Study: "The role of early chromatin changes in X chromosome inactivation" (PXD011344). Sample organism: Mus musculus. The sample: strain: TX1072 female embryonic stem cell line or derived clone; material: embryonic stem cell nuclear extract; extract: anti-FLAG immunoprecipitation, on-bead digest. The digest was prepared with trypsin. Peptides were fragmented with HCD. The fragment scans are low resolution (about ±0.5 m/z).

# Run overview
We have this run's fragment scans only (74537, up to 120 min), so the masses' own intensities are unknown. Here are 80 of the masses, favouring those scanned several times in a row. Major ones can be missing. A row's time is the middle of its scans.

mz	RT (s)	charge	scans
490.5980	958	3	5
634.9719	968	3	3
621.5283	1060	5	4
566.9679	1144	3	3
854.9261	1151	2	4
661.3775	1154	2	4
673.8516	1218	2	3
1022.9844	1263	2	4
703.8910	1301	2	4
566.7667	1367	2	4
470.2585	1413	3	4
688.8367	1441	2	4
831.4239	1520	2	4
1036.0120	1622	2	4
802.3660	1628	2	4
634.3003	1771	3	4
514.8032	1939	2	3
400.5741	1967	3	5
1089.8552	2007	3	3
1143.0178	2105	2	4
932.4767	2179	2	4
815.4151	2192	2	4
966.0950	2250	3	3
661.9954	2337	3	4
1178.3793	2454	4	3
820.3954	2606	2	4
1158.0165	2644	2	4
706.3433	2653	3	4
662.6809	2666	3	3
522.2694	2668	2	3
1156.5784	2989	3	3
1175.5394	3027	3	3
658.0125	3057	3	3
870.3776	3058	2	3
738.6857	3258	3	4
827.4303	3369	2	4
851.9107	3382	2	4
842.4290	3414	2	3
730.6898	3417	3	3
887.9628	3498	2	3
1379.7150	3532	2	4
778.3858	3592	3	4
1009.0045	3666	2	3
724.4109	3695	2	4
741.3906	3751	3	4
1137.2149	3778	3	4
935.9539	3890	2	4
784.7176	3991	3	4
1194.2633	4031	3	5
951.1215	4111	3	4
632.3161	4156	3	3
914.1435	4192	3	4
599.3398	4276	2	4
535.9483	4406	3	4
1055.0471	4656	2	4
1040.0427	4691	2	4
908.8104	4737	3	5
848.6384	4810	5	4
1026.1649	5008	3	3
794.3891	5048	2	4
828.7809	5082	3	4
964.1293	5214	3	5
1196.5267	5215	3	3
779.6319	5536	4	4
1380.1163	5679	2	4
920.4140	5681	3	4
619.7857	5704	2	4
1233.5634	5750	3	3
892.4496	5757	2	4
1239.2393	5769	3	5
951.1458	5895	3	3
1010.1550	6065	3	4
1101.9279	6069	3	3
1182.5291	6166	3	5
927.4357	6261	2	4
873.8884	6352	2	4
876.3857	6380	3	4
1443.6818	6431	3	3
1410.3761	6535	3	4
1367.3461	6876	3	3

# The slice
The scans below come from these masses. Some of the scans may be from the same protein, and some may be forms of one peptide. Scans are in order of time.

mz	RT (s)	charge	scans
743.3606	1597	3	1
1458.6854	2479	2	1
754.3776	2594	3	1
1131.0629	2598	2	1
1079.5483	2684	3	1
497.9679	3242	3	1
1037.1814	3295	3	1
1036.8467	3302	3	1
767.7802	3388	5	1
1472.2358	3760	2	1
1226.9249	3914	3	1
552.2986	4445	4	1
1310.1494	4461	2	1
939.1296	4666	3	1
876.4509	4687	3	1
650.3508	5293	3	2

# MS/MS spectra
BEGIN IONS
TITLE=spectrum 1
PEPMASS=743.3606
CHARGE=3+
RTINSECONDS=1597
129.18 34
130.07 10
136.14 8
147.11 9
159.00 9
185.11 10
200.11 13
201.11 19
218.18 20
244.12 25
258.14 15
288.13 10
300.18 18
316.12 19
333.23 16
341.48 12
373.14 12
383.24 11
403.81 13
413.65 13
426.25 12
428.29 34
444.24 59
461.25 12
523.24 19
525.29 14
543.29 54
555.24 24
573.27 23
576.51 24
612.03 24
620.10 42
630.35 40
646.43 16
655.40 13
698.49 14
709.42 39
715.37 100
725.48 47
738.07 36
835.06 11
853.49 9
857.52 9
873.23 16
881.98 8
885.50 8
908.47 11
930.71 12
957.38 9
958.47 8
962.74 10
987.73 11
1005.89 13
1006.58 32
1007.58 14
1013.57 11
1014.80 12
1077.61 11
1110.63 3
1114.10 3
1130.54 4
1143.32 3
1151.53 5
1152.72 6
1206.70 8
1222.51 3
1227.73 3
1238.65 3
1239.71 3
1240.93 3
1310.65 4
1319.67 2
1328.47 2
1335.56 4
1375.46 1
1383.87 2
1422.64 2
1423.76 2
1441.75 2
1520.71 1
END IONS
ID: TRHQWPSEEASMDLVKDAK
Estimated probability: 0.99
Identified fragments: 129.18 y1-H2O | 147.11 y1 | 159.00 Imm-W | 200.11 y2-H2O | 201.11 y2-NH3 | 218.18 y2 | 258.14 b2 | 316.12 y3-NH3 | 333.23 y3 | 403.81 b6++ | 444.24 y4-NH3 | 461.25 y4 | 523.24 b4 | 576.51 b9++ | 612.03 b10++ or y16+++ | 646.43 b11-H2O++ | 655.40 b11++ or y6-H2O | 709.42 b5 | 835.06 b14++ | 853.49 y15++ | 908.47 y16-H2O++ | 1005.89 b17++ | 1006.58 y9 | 1007.58 y9 M+1 | 1077.61 y10 | 1151.53 b9 | 1206.70 y11 | 1222.51 b10 | 1335.56 y12

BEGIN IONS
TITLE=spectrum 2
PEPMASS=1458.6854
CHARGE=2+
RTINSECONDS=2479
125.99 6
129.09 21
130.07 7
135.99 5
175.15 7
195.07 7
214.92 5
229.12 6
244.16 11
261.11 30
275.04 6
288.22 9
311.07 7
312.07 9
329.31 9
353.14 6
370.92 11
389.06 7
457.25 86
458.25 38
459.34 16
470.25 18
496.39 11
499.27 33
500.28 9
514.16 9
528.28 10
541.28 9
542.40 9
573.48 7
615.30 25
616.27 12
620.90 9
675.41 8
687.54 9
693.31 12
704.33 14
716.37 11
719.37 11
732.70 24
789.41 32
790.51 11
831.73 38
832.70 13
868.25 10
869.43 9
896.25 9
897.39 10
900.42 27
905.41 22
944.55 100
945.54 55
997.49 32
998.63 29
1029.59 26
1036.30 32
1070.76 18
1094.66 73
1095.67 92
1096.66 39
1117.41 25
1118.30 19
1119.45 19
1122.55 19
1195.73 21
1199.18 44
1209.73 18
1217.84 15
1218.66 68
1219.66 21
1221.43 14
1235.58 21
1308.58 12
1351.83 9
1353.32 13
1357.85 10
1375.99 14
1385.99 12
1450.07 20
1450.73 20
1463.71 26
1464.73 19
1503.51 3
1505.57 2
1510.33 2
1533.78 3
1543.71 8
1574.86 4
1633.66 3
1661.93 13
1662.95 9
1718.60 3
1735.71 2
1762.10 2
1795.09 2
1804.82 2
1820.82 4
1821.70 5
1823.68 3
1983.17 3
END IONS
ID: VIKEAYSGCSGPVDPECSPPPSTSAPVNK
Estimated probability: 0.99
Identified fragments: 129.09 y1-H2O | 135.99 Imm-Y | 195.07 b2-H2O | 244.16 y2-NH3 | 261.11 y2 | 457.25 y4 | 470.25 b4 | 528.28 y5 | 541.28 b5 | 615.30 y6 | 616.27 y6 M+1 | 704.33 b6 | 716.37 y7 | 900.42 y9 | 997.49 y10 | 1094.66 y11 | 1095.67 b11 | 1096.66 b11 M+1 | 1718.60 b17-NH3 | 1735.71 b17 | 1821.70 y18

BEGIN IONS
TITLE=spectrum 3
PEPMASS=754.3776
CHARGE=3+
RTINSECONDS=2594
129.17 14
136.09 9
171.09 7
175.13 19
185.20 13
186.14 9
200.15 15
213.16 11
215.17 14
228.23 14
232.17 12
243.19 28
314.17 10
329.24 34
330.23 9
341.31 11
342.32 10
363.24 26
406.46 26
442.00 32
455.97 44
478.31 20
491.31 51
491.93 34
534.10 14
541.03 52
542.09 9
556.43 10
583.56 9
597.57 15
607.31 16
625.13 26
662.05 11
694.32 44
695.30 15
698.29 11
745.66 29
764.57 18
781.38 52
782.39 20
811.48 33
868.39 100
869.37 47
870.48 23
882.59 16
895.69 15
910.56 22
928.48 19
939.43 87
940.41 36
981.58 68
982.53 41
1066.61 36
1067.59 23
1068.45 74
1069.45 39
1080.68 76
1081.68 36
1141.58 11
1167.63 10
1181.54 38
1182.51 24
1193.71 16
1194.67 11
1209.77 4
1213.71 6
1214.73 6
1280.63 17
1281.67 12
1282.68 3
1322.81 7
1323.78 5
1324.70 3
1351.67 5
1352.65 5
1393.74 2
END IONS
ID: LLRNGQEVAVLEASSSEDMGR
Estimated probability: 0.99
Identified fragments: 175.13 y1 | 215.17 y2-NH3 | 232.17 y2 | 363.24 y3 | 406.46 b7++ | 455.97 b8++ | 478.31 y4 | 491.31 b9++ | 541.03 b10++ | 597.57 b11++ | 607.31 y5 | 662.05 b12++ | 694.32 y6 | 695.30 y6 M+1 | 781.38 y7 | 782.39 y7 M+1 | 811.48 b7 | 868.39 y8 | 869.37 y8 M+1 | 882.59 a8 | 910.56 b8 | 939.43 y9 | 940.41 y9 M+1 | 981.58 b9 | 982.53 b9 M+1 | 1068.45 y10 | 1069.45 y10 M+1 | 1080.68 b10 | 1081.68 b10 M+1 | 1181.54 y11 | 1182.51 y11 M+1 | 1193.71 b11 | 1194.67 b11 M+1 | 1280.63 y12 | 1281.67 y12 M+1 | 1322.81 b12 | 1323.78 b12 M+1 | 1351.67 y13 | 1352.65 y13 M+1 | 1393.74 b13

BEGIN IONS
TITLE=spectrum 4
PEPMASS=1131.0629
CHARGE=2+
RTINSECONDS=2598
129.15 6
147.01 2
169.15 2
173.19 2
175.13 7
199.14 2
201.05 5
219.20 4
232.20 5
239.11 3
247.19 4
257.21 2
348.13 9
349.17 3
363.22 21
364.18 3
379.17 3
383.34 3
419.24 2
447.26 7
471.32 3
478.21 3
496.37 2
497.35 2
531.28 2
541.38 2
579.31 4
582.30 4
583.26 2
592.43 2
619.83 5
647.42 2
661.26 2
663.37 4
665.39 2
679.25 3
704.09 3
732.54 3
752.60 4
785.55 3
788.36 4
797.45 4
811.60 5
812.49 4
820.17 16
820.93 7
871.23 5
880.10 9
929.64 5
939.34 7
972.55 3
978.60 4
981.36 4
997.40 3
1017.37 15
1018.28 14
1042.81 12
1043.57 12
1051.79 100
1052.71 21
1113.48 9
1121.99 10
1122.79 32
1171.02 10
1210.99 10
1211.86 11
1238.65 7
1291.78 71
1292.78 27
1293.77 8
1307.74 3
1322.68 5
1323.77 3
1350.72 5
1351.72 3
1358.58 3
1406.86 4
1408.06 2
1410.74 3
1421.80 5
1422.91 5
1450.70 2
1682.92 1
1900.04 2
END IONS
The same neutral mass as scan 3, in a different charge state and at about the same time. Recurring here: that scan's b7, b12, y1, y2, y3, y4 and y9.
ID: LLRNGQEVAVLEASSSEDMGR
Estimated probability: 0.99
Identified fragments: 175.13 y1 | 199.14 a2 | 232.20 y2 | 363.22 y3 | 364.18 y3 M+1 | 383.34 b3 | 478.21 y4 | 665.39 b6-NH3 | 811.60 b7 | 939.34 y9 | 1121.99 p-H2O++ | 1322.68 b12 | 1323.77 b12 M+1 | 1450.70 y14

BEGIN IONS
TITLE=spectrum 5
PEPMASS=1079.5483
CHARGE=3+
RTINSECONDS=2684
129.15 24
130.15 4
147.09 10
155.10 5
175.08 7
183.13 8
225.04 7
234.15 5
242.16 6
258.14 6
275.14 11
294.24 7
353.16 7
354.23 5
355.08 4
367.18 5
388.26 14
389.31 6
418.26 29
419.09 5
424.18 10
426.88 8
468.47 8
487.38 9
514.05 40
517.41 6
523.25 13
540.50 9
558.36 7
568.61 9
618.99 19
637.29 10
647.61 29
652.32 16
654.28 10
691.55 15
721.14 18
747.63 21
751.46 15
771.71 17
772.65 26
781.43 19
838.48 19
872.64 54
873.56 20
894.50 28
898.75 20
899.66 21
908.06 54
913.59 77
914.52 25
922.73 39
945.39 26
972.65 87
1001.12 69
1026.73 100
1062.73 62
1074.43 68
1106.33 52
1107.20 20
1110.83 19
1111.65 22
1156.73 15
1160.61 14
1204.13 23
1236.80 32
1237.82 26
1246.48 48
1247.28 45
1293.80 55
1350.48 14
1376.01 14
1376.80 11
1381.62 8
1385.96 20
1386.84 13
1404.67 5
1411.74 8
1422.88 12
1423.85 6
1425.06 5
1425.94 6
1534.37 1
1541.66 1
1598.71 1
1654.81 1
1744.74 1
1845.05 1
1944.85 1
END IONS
ID: HRTLENSPISSCDTSDAEGPLPVNSAAVLKK
Estimated probability: 0.99
Identified fragments: 129.15 y1-H2O | 147.09 y1 | 258.14 y2-NH3 | 275.14 y2 | 294.24 b2 | 367.18 a3 | 388.26 y3 | 468.47 b8++ | 487.38 y4 | 514.05 y10++ | 540.50 y5-H2O | 558.36 y5 | 568.61 b10++ | 618.99 y12++ | 637.29 b5 | 647.61 y13++ | 721.14 b13++ | 747.63 y15++ | 751.46 b6 | 771.71 b14++ | 838.48 b7 | 872.64 b16++ | 908.06 b17++ | 972.65 b18++ | 1001.12 b19++ | 1026.73 y10 | 1106.33 b21++ | 1204.13 b23++ | 1236.80 y12 | 1237.82 y12 M+1 | 1293.80 y13 | 1376.01 b27++ | 1404.67 y14-H2O | 1422.88 y14 | 1423.85 y14 M+1 | 1541.66 b14

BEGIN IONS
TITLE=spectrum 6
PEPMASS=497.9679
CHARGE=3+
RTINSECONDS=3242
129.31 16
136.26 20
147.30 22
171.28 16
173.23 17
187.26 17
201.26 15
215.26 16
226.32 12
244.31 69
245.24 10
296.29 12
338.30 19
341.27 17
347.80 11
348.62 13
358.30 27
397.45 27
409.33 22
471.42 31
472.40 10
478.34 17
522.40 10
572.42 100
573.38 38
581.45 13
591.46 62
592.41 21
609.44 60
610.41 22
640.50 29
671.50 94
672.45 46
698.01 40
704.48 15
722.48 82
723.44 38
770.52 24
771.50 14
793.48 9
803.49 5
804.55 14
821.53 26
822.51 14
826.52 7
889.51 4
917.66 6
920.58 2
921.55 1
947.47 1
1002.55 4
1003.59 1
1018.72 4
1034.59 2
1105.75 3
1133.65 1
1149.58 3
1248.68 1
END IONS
ID: SLHASLLVVTLNPK
Estimated probability: 0.99
Identified fragments: 147.30 y1 | 173.23 a2 | 201.26 b2 | 226.32 y2-H2O | 244.31 y2 | 338.30 b3 | 341.27 y3-NH3 | 358.30 y3 | 409.33 b4 | 471.42 y4 | 472.40 y4 M+1 | 478.34 b5-H2O | 572.42 y5 | 573.38 y5 M+1 | 581.45 a6 | 591.46 b6-H2O | 592.41 b6-H2O M+1 | 609.44 b6 | 610.41 b6 M+1 | 671.50 y6 | 672.45 y6 M+1 | 704.48 b7-H2O | 722.48 b7 | 723.44 b7 M+1 | 770.52 y7 | 771.50 y7 M+1 | 803.49 b8-H2O | 821.53 b8 | 822.51 b8 M+1 | 920.58 b9

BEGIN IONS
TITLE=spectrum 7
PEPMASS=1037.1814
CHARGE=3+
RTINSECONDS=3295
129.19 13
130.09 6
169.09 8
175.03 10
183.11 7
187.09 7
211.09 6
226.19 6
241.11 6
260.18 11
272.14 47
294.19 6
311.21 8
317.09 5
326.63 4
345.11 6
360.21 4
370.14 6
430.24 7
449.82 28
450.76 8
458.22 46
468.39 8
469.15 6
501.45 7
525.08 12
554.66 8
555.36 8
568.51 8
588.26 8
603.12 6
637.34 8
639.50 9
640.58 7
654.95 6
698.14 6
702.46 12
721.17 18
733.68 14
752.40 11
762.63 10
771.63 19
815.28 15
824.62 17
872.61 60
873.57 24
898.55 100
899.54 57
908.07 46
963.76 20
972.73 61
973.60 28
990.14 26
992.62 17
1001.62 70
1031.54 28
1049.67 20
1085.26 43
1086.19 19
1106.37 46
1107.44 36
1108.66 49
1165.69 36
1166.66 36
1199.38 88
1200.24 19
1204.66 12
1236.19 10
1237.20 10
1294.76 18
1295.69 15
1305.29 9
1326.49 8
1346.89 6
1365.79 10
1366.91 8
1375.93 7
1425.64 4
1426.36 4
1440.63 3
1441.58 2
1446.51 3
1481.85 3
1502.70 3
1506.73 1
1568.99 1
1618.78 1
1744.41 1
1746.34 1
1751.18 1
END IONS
Against scan 5, this peptide measures about 127.10 Da lighter. Recurring here: that scan's b2, b5, b13++, b16++, b17++, b18++ and b21++.
ID: HRTLEN(deam)SPISSCDTSDAEGPLPVNSAAVLK
Estimated probability: 0.80
Identified fragments: 129.19 y1-H2O | 260.18 y2 | 294.19 b2 | 430.24 y4 | 449.82 y9++ | 501.45 y5 | 525.08 b9++ | 588.26 y6 | 637.34 b5 | 702.46 y7 | 721.17 b13++ | 752.40 b6 | 815.28 b15++ | 872.61 b16++ | 898.55 y9 | 899.54 y9 M+1 | 908.07 b17++ | 972.73 b18++ | 992.62 b19-H2O++ | 1001.62 b19++ | 1049.67 b9 | 1106.37 b21++ | 1108.66 y11 | 1165.69 y12 | 1204.66 b23++ | 1294.76 y13 | 1295.69 y13 M+1 | 1305.29 b25++ | 1326.49 b12 | 1365.79 y14 | 1366.91 y14 M+1 | 1425.64 b28++

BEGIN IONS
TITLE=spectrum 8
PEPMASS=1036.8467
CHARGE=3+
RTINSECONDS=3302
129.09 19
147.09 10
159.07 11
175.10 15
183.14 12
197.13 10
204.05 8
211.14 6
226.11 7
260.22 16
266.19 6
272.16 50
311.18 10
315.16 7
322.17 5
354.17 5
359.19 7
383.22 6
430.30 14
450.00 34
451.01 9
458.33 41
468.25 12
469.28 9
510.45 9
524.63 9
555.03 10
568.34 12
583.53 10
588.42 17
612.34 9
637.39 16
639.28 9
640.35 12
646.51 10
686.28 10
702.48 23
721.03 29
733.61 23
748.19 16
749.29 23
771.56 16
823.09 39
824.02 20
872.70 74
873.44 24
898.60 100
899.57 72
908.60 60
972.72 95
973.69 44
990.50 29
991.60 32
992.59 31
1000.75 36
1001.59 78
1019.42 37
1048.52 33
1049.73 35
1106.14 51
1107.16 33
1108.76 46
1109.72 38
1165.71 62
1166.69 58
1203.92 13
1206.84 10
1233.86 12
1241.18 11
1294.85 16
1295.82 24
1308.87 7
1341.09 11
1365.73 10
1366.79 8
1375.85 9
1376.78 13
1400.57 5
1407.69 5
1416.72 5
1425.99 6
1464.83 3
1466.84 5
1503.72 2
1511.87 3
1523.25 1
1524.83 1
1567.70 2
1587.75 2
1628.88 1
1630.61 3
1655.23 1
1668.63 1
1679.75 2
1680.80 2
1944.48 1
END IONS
Against scan 5, the neutral mass is about 128.10 Da lighter. The peaks in common include that scan's b14++, b16++, b18++, b19++, b21++, b23++, b27++ and y1. Moved by the same mass, divided by the ion's charge: that scan's y3 to 260.22 (y2 here), y4 to 359.19 (y3 here), y5 to 430.30 (y4 here), y10 to 898.60 (y9 here), y10++ to 450.00 (y9++ here).
ID: HRTLENSPISSCDTSDAEGPLPVNSAAVLK
Estimated probability: 0.99
Identified fragments: 129.09 y1-H2O | 147.09 y1 | 260.22 y2 | 266.19 a2 | 359.19 y3 | 430.30 y4 | 450.00 y9++ | 468.25 b8++ | 555.03 y11++ | 568.34 b10++ | 583.53 y12++ | 588.42 y6 | 637.39 b5 | 702.48 y7 | 721.03 b13++ | 771.56 b14++ | 872.70 b16++ | 898.60 y9 | 899.57 y9 M+1 | 972.72 b18++ | 991.60 y29+++ | 1000.75 b19++ | 1048.52 b9 | 1049.73 b20++ | 1106.14 b21++ | 1108.76 y11 | 1109.72 y11 M+1 | 1165.71 y12 | 1166.69 y12 M+1 | 1203.92 b23++ | 1294.85 y13 | 1295.82 b25-H2O++ | 1365.73 y14 | 1366.79 y14 M+1 | 1375.85 b27++ | 1628.88 b15

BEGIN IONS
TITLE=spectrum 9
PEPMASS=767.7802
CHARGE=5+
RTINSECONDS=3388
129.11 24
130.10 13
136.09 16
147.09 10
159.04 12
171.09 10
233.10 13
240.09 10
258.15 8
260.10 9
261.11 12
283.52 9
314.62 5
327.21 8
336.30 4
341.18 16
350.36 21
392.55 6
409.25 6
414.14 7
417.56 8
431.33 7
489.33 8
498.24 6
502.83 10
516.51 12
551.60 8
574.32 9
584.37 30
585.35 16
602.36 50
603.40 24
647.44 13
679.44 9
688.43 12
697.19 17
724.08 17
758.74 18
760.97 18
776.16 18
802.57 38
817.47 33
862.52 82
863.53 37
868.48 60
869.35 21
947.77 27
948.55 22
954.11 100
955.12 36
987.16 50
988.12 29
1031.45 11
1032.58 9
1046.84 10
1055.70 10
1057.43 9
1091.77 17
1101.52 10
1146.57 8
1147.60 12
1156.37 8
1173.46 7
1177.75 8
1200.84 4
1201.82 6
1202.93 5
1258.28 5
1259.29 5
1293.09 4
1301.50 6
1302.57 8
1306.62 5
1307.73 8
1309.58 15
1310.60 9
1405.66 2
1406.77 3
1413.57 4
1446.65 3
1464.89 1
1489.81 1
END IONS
ID: RAVSTSPYLGSLSNGYAHPSGTALHYDDVPCVNGSLK isolated at M+1
Estimated probability: 0.80
Runners-up: RAVSTSPYLGSLSN(deam)GYAHPSGTALHYDDVPCVNGSLK 0.20
The 1 Da shift has two readings: isotope or deamidation.
Identified fragments (best match): 129.11 a1 or y1-H2O | 136.09 Imm-Y | 147.09 y1 | 258.15 b5++ | 260.10 y2 | 327.21 b3 | 350.36 b7++ | 409.25 y8++ | 414.14 b4 | 498.24 b5-NH3 | 516.51 y10++ | 584.37 b6-H2O | 602.36 b6 | 603.40 b6 M+1 | 724.08 y13++ | 817.47 y8 | 862.52 b8 | 863.53 b8 M+1 | 868.48 y25+++ | 954.11 y28+++ | 987.16 y19++ | 1031.45 y10 | 1055.70 y20++ | 1101.52 b11-H2O or y32-H2O+++ | 1146.57 y11 | 1258.28 y24++ | 1309.58 y12 | 1310.60 y12 M+1 | 1446.65 y13

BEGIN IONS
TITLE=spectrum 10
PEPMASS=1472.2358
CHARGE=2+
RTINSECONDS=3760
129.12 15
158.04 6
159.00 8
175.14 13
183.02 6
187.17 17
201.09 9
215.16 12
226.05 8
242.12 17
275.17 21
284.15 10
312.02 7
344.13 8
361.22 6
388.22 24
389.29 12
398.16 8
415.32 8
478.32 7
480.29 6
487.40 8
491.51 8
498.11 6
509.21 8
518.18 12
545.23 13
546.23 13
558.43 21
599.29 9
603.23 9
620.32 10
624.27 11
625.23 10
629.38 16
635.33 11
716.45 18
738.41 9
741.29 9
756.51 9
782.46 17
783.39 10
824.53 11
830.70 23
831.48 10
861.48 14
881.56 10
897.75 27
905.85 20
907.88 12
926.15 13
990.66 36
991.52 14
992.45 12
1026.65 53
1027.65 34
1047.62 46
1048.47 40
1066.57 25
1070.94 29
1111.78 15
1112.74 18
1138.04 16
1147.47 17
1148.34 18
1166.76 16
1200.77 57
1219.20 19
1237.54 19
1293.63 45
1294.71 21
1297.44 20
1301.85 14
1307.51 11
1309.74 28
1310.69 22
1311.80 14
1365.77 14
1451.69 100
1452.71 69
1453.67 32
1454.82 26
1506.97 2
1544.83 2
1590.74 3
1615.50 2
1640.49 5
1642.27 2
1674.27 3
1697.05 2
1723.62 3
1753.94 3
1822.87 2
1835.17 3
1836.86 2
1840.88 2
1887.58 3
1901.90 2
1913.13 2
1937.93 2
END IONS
Compared with scan 5, the neutral mass is about 293.17 Da lighter. Recurring here: that scan's y2, y3, y4, y5, y10 and y13. Shifted by that mass: that scan's b5 to 344.13 (b3 here), b7 to 545.23 (b5 here).
ID: TLENSPISSCDTSDAEGPLPVNSAAVLKK
Estimated probability: 0.90
Identified fragments: 129.12 y1-H2O | 187.17 a2 | 215.16 b2 | 275.17 y2 | 344.13 b3 | 388.22 y3 | 487.40 y4 | 545.23 b5 | 558.43 y5 | 624.27 b6-H2O | 629.38 y6 | 716.45 y7 | 738.41 b7-NH3 | 824.53 b8-H2O | 830.70 y8 | 1026.65 y10 | 1027.65 y10 M+1 | 1147.47 b11 | 1293.63 y13 | 1294.71 y13 M+1 | 1307.51 a13 | 1590.74 y16-H2O

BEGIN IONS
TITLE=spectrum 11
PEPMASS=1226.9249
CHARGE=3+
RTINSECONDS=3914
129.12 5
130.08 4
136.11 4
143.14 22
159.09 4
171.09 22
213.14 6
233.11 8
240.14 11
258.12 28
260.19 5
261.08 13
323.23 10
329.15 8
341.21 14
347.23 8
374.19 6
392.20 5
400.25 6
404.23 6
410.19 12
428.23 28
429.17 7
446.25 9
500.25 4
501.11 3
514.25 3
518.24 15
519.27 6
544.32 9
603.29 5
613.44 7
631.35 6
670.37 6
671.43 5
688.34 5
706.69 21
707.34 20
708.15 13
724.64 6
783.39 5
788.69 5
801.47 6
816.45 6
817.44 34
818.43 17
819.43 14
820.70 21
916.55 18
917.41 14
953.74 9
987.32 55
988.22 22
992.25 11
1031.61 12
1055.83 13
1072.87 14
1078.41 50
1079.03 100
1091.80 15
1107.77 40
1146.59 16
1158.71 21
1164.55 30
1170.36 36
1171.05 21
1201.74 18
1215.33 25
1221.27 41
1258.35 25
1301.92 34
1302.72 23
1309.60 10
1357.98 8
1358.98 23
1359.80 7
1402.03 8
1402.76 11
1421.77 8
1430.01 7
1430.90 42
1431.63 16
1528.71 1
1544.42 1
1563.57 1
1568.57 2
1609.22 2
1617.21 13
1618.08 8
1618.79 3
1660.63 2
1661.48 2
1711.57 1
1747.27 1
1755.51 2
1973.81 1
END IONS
ID: no reliable match

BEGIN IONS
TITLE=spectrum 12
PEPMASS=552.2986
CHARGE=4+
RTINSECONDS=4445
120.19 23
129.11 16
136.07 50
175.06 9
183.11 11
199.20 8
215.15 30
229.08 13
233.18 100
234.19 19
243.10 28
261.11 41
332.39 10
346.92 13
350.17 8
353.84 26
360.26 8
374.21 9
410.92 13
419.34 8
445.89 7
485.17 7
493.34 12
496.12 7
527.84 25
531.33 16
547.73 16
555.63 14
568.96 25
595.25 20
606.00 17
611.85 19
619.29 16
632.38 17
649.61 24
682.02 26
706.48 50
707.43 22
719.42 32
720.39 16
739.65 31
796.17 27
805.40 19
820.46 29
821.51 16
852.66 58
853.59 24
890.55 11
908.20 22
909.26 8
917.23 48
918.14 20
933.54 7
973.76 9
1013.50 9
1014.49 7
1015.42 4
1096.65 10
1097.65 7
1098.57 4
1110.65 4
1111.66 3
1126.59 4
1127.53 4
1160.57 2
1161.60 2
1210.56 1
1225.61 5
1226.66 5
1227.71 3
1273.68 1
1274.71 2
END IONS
ID: LFLELLDHEYLTSTVREK
Estimated probability: 0.99
Identified fragments: 120.19 Imm-F | 129.11 y1-H2O | 136.07 Imm-Y | 233.18 a2 | 243.10 b2-H2O | 261.11 b2 | 360.26 y6++ or y9-H2O+++ | 374.21 b3 | 410.92 y7++ | 485.17 b4-H2O | 493.34 y12+++ | 531.33 y4 | 555.63 b9++ | 568.96 y14+++ | 611.85 y15+++ | 632.38 y5 | 649.61 y16+++ | 682.02 y11++ | 719.42 y6 | 720.39 y6 M+1 | 739.65 y12++ | 796.17 y13++ | 820.46 y7 | 821.51 y7 M+1 | 852.66 y14++ | 908.20 y15-H2O++ | 917.23 y15++ | 933.54 y8 | 973.76 y16++ | 1096.65 y9 | 1097.65 y9 M+1 | 1110.65 b9 | 1111.66 b9 M+1 | 1225.61 y10 | 1273.68 b10

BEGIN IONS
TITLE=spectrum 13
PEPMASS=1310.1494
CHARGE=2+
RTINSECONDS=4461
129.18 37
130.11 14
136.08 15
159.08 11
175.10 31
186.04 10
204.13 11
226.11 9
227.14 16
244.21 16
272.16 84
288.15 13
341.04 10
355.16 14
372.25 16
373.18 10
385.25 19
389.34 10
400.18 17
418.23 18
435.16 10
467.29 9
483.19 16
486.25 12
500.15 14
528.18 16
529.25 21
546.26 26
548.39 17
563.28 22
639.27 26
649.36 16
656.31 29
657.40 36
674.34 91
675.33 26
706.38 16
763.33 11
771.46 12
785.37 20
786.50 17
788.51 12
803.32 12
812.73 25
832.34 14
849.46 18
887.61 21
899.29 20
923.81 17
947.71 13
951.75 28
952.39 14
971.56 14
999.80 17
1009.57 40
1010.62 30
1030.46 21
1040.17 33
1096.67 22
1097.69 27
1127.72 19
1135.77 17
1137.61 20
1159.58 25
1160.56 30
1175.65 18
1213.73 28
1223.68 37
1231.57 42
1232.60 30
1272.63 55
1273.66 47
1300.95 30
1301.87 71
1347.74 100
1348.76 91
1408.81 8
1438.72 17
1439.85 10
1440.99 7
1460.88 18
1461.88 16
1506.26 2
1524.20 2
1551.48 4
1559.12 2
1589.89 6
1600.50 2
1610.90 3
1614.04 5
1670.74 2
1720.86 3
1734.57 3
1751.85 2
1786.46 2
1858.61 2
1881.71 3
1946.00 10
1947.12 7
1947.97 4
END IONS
ID: SSKDQQPQMELPLQGCSITYIPR
Estimated probability: 0.99
Identified fragments: 136.08 Imm-Y | 175.10 y1 or b2 | 272.16 y2 | 385.25 y3 | 400.18 b4-H2O | 418.23 b4 | 528.18 b5-H2O | 529.25 b5-NH3 | 546.26 b5 | 548.39 y4 | 649.36 y5 | 656.31 b6-H2O | 657.40 b6-NH3 | 674.34 b6 | 675.33 b6 M+1 | 771.46 b7 | 849.46 y7 | 952.39 y8 | 1009.57 y9 | 1010.62 y9 M+1 | 1030.46 b9 | 1137.61 y10 | 1159.58 b10 | 1272.63 b11 | 1273.66 b11 M+1 | 1347.74 y12 | 1348.76 y12 M+1 | 1460.88 y13 | 1461.88 y13 M+1 | 1589.89 y14 | 1610.90 b14 | 1720.86 y15 | 1946.00 y17 | 1947.12 y17 M+1

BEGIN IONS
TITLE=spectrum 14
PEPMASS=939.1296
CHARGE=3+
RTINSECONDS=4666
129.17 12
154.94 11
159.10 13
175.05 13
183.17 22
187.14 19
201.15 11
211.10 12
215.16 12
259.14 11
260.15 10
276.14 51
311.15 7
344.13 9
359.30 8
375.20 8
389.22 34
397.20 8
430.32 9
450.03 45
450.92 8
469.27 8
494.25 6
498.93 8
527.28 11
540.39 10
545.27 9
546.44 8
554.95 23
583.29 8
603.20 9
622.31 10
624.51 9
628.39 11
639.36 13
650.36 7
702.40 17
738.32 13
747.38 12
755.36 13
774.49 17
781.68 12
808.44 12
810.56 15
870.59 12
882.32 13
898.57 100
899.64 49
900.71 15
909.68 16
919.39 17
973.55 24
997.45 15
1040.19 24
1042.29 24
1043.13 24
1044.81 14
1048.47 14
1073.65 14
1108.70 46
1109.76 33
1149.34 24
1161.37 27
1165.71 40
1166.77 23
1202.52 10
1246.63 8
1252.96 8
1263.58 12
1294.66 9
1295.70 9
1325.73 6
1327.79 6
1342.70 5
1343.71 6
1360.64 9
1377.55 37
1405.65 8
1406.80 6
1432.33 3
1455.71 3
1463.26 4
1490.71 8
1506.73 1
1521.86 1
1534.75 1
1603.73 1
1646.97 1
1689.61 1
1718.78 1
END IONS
Compared with scan 10, this peptide measures about 128.09 Da lighter. Shared peaks include that scan's b2, b3 and b5. Moved by the same mass: that scan's y4 to 359.30 (y3 here), y5 to 430.32 (y4 here), y8 to 702.40 (y7 here), y10 to 898.57 (y9 here), y13 to 1165.71 (y12 here).
ID: TLENSPISSCDTSDAEGPLPVNSAAVLK
Estimated probability: 0.90
Identified fragments: 129.17 y1-H2O | 187.14 a2 | 215.16 b2 | 344.13 b3 | 359.30 y3 | 430.32 y4 | 450.03 y9++ | 527.28 b5-H2O | 545.27 b5 | 554.95 y11++ | 583.29 y12++ | 702.40 y7 | 738.32 b7-NH3 | 755.36 b7 | 898.57 y9 | 899.64 y9 M+1 | 1048.47 b21-H2O++ | 1108.70 y11 | 1109.76 y11 M+1 | 1165.71 y12 | 1166.77 y12 M+1 | 1294.66 y13

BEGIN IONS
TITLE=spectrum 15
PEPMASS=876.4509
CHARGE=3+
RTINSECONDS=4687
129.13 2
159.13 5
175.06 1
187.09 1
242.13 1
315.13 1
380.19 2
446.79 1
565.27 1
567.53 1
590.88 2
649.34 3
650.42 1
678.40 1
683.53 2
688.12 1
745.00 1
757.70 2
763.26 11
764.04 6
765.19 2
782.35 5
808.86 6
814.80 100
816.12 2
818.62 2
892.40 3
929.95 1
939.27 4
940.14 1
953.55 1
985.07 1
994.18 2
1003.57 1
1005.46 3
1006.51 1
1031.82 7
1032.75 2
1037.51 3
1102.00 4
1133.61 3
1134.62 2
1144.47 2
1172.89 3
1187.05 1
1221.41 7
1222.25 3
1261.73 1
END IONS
ID: SVPGPQGQLQFNLQGALKDWSSNR
Estimated probability: 0.99
Identified fragments: 649.34 y5 | 650.42 y5 M+1 | 763.26 y20+++ | 782.35 y21+++ | 814.80 y22+++ | 818.62 y14++ | 892.40 y7 | 939.27 y16++ | 1005.46 y8 | 1006.51 y8 M+1 | 1031.82 y18++ | 1133.61 y10 | 1134.62 y10 M+1 | 1144.47 y20++ | 1172.89 y21++ | 1221.41 y22++

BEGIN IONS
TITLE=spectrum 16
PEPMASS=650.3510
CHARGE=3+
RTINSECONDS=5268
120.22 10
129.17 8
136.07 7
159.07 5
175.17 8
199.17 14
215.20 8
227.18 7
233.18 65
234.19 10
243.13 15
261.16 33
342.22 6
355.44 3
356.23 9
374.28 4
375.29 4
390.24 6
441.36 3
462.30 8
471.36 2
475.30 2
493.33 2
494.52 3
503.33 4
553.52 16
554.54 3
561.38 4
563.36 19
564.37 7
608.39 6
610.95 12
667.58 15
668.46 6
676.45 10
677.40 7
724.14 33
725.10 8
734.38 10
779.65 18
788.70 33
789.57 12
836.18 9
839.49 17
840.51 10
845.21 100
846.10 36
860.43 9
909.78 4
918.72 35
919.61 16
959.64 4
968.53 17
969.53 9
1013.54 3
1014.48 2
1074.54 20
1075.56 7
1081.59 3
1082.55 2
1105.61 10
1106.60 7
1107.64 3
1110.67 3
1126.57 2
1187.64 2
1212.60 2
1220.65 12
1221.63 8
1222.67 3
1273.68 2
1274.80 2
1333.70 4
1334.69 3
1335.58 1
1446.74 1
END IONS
Against scan 12, this peptide measures about 257.13 Da lighter. Shared peaks include scan 12's b2, b3, b9 and b10. Moved by the same mass: scan 12's y5 to 375.29 (y3 here), y6 to 462.30 (y4 here), y7 to 563.36 (y5 here), y8 to 676.45 (y6 here), y9 to 839.49 (y7 here).
ID: LFLELLDHEYLTSTVR
Estimated probability: 0.99
Identified fragments: 120.22 Imm-F | 136.07 Imm-Y | 175.17 y1 | 233.18 a2 | 243.13 b2-H2O | 261.16 b2 | 356.23 b3-H2O | 374.28 b3 | 375.29 y3 | 462.30 y4 | 475.30 a4 | 503.33 b4 | 553.52 y9++ | 563.36 y5 | 564.37 y5 M+1 | 610.95 y10++ | 667.58 y11++ | 676.45 y6 | 724.14 y12++ | 788.70 y13++ | 836.18 y14-H2O++ | 839.49 y7 | 840.51 y7 M+1 | 845.21 y14++ | 918.72 y15++ | 968.53 y8 | 969.53 y8 M+1 | 1105.61 y9 | 1106.60 y9 M+1 | 1110.67 b9 | 1220.65 y10 | 1221.63 y10 M+1 | 1273.68 b10 | 1333.70 y11 | 1334.69 y11 M+1 | 1446.74 y12

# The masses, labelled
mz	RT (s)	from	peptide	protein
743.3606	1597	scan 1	TRHQWPSEEASMDLVKDAK	Afap1
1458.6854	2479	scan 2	VIKEAYSGCSGPVDPECSPPPSTSAPVNK	Afap1
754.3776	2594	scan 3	LLRNGQEVAVLEASSSEDMGR	Afap1
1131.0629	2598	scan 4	LLRNGQEVAVLEASSSEDMGR	Afap1
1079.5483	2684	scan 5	HRTLENSPISSCDTSDAEGPLPVNSAAVLKK	Afap1
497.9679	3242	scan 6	SLHASLLVVTLNPK	Gdf3
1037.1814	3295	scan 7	HRTLEN(deam)SPISSCDTSDAEGPLPVNSAAVLK (uncertain)	Afap1, if the peptide is right
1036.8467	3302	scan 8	HRTLENSPISSCDTSDAEGPLPVNSAAVLK	Afap1
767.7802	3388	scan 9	RAVSTSPYLGSLSNGYAHPSGTALHYDDVPCVNGSLK isolated at M+1 (uncertain)	Afap1
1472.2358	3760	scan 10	TLENSPISSCDTSDAEGPLPVNSAAVLKK	Afap1
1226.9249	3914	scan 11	unlabelled	-
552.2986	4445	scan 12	LFLELLDHEYLTSTVREK	Afap1
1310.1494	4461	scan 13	SSKDQQPQMELPLQGCSITYIPR	Afap1
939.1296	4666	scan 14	TLENSPISSCDTSDAEGPLPVNSAAVLK	Afap1
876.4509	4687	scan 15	SVPGPQGQLQFNLQGALKDWSSNR	Gdf3
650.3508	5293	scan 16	LFLELLDHEYLTSTVR	Afap1

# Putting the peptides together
- Scans 1, 2, 3, 4, 5, 8, 9, 10, 12, 13, 14 and 16: 11 peptides of Actin filament-associated protein 1 (Afap1, Q80YS6). These scans cover residues 10-27, 136-154, 185-207, 242-270, 412-432, 477-513 and 674-704 of its 731 residues. Scan 7 may belong here too.
- Scans 6 and 15: 2 peptides of Growth/differentiation factor 3 (Gdf3, Q07104). These scans cover residues 172-195 and 229-242 of its 366 residues.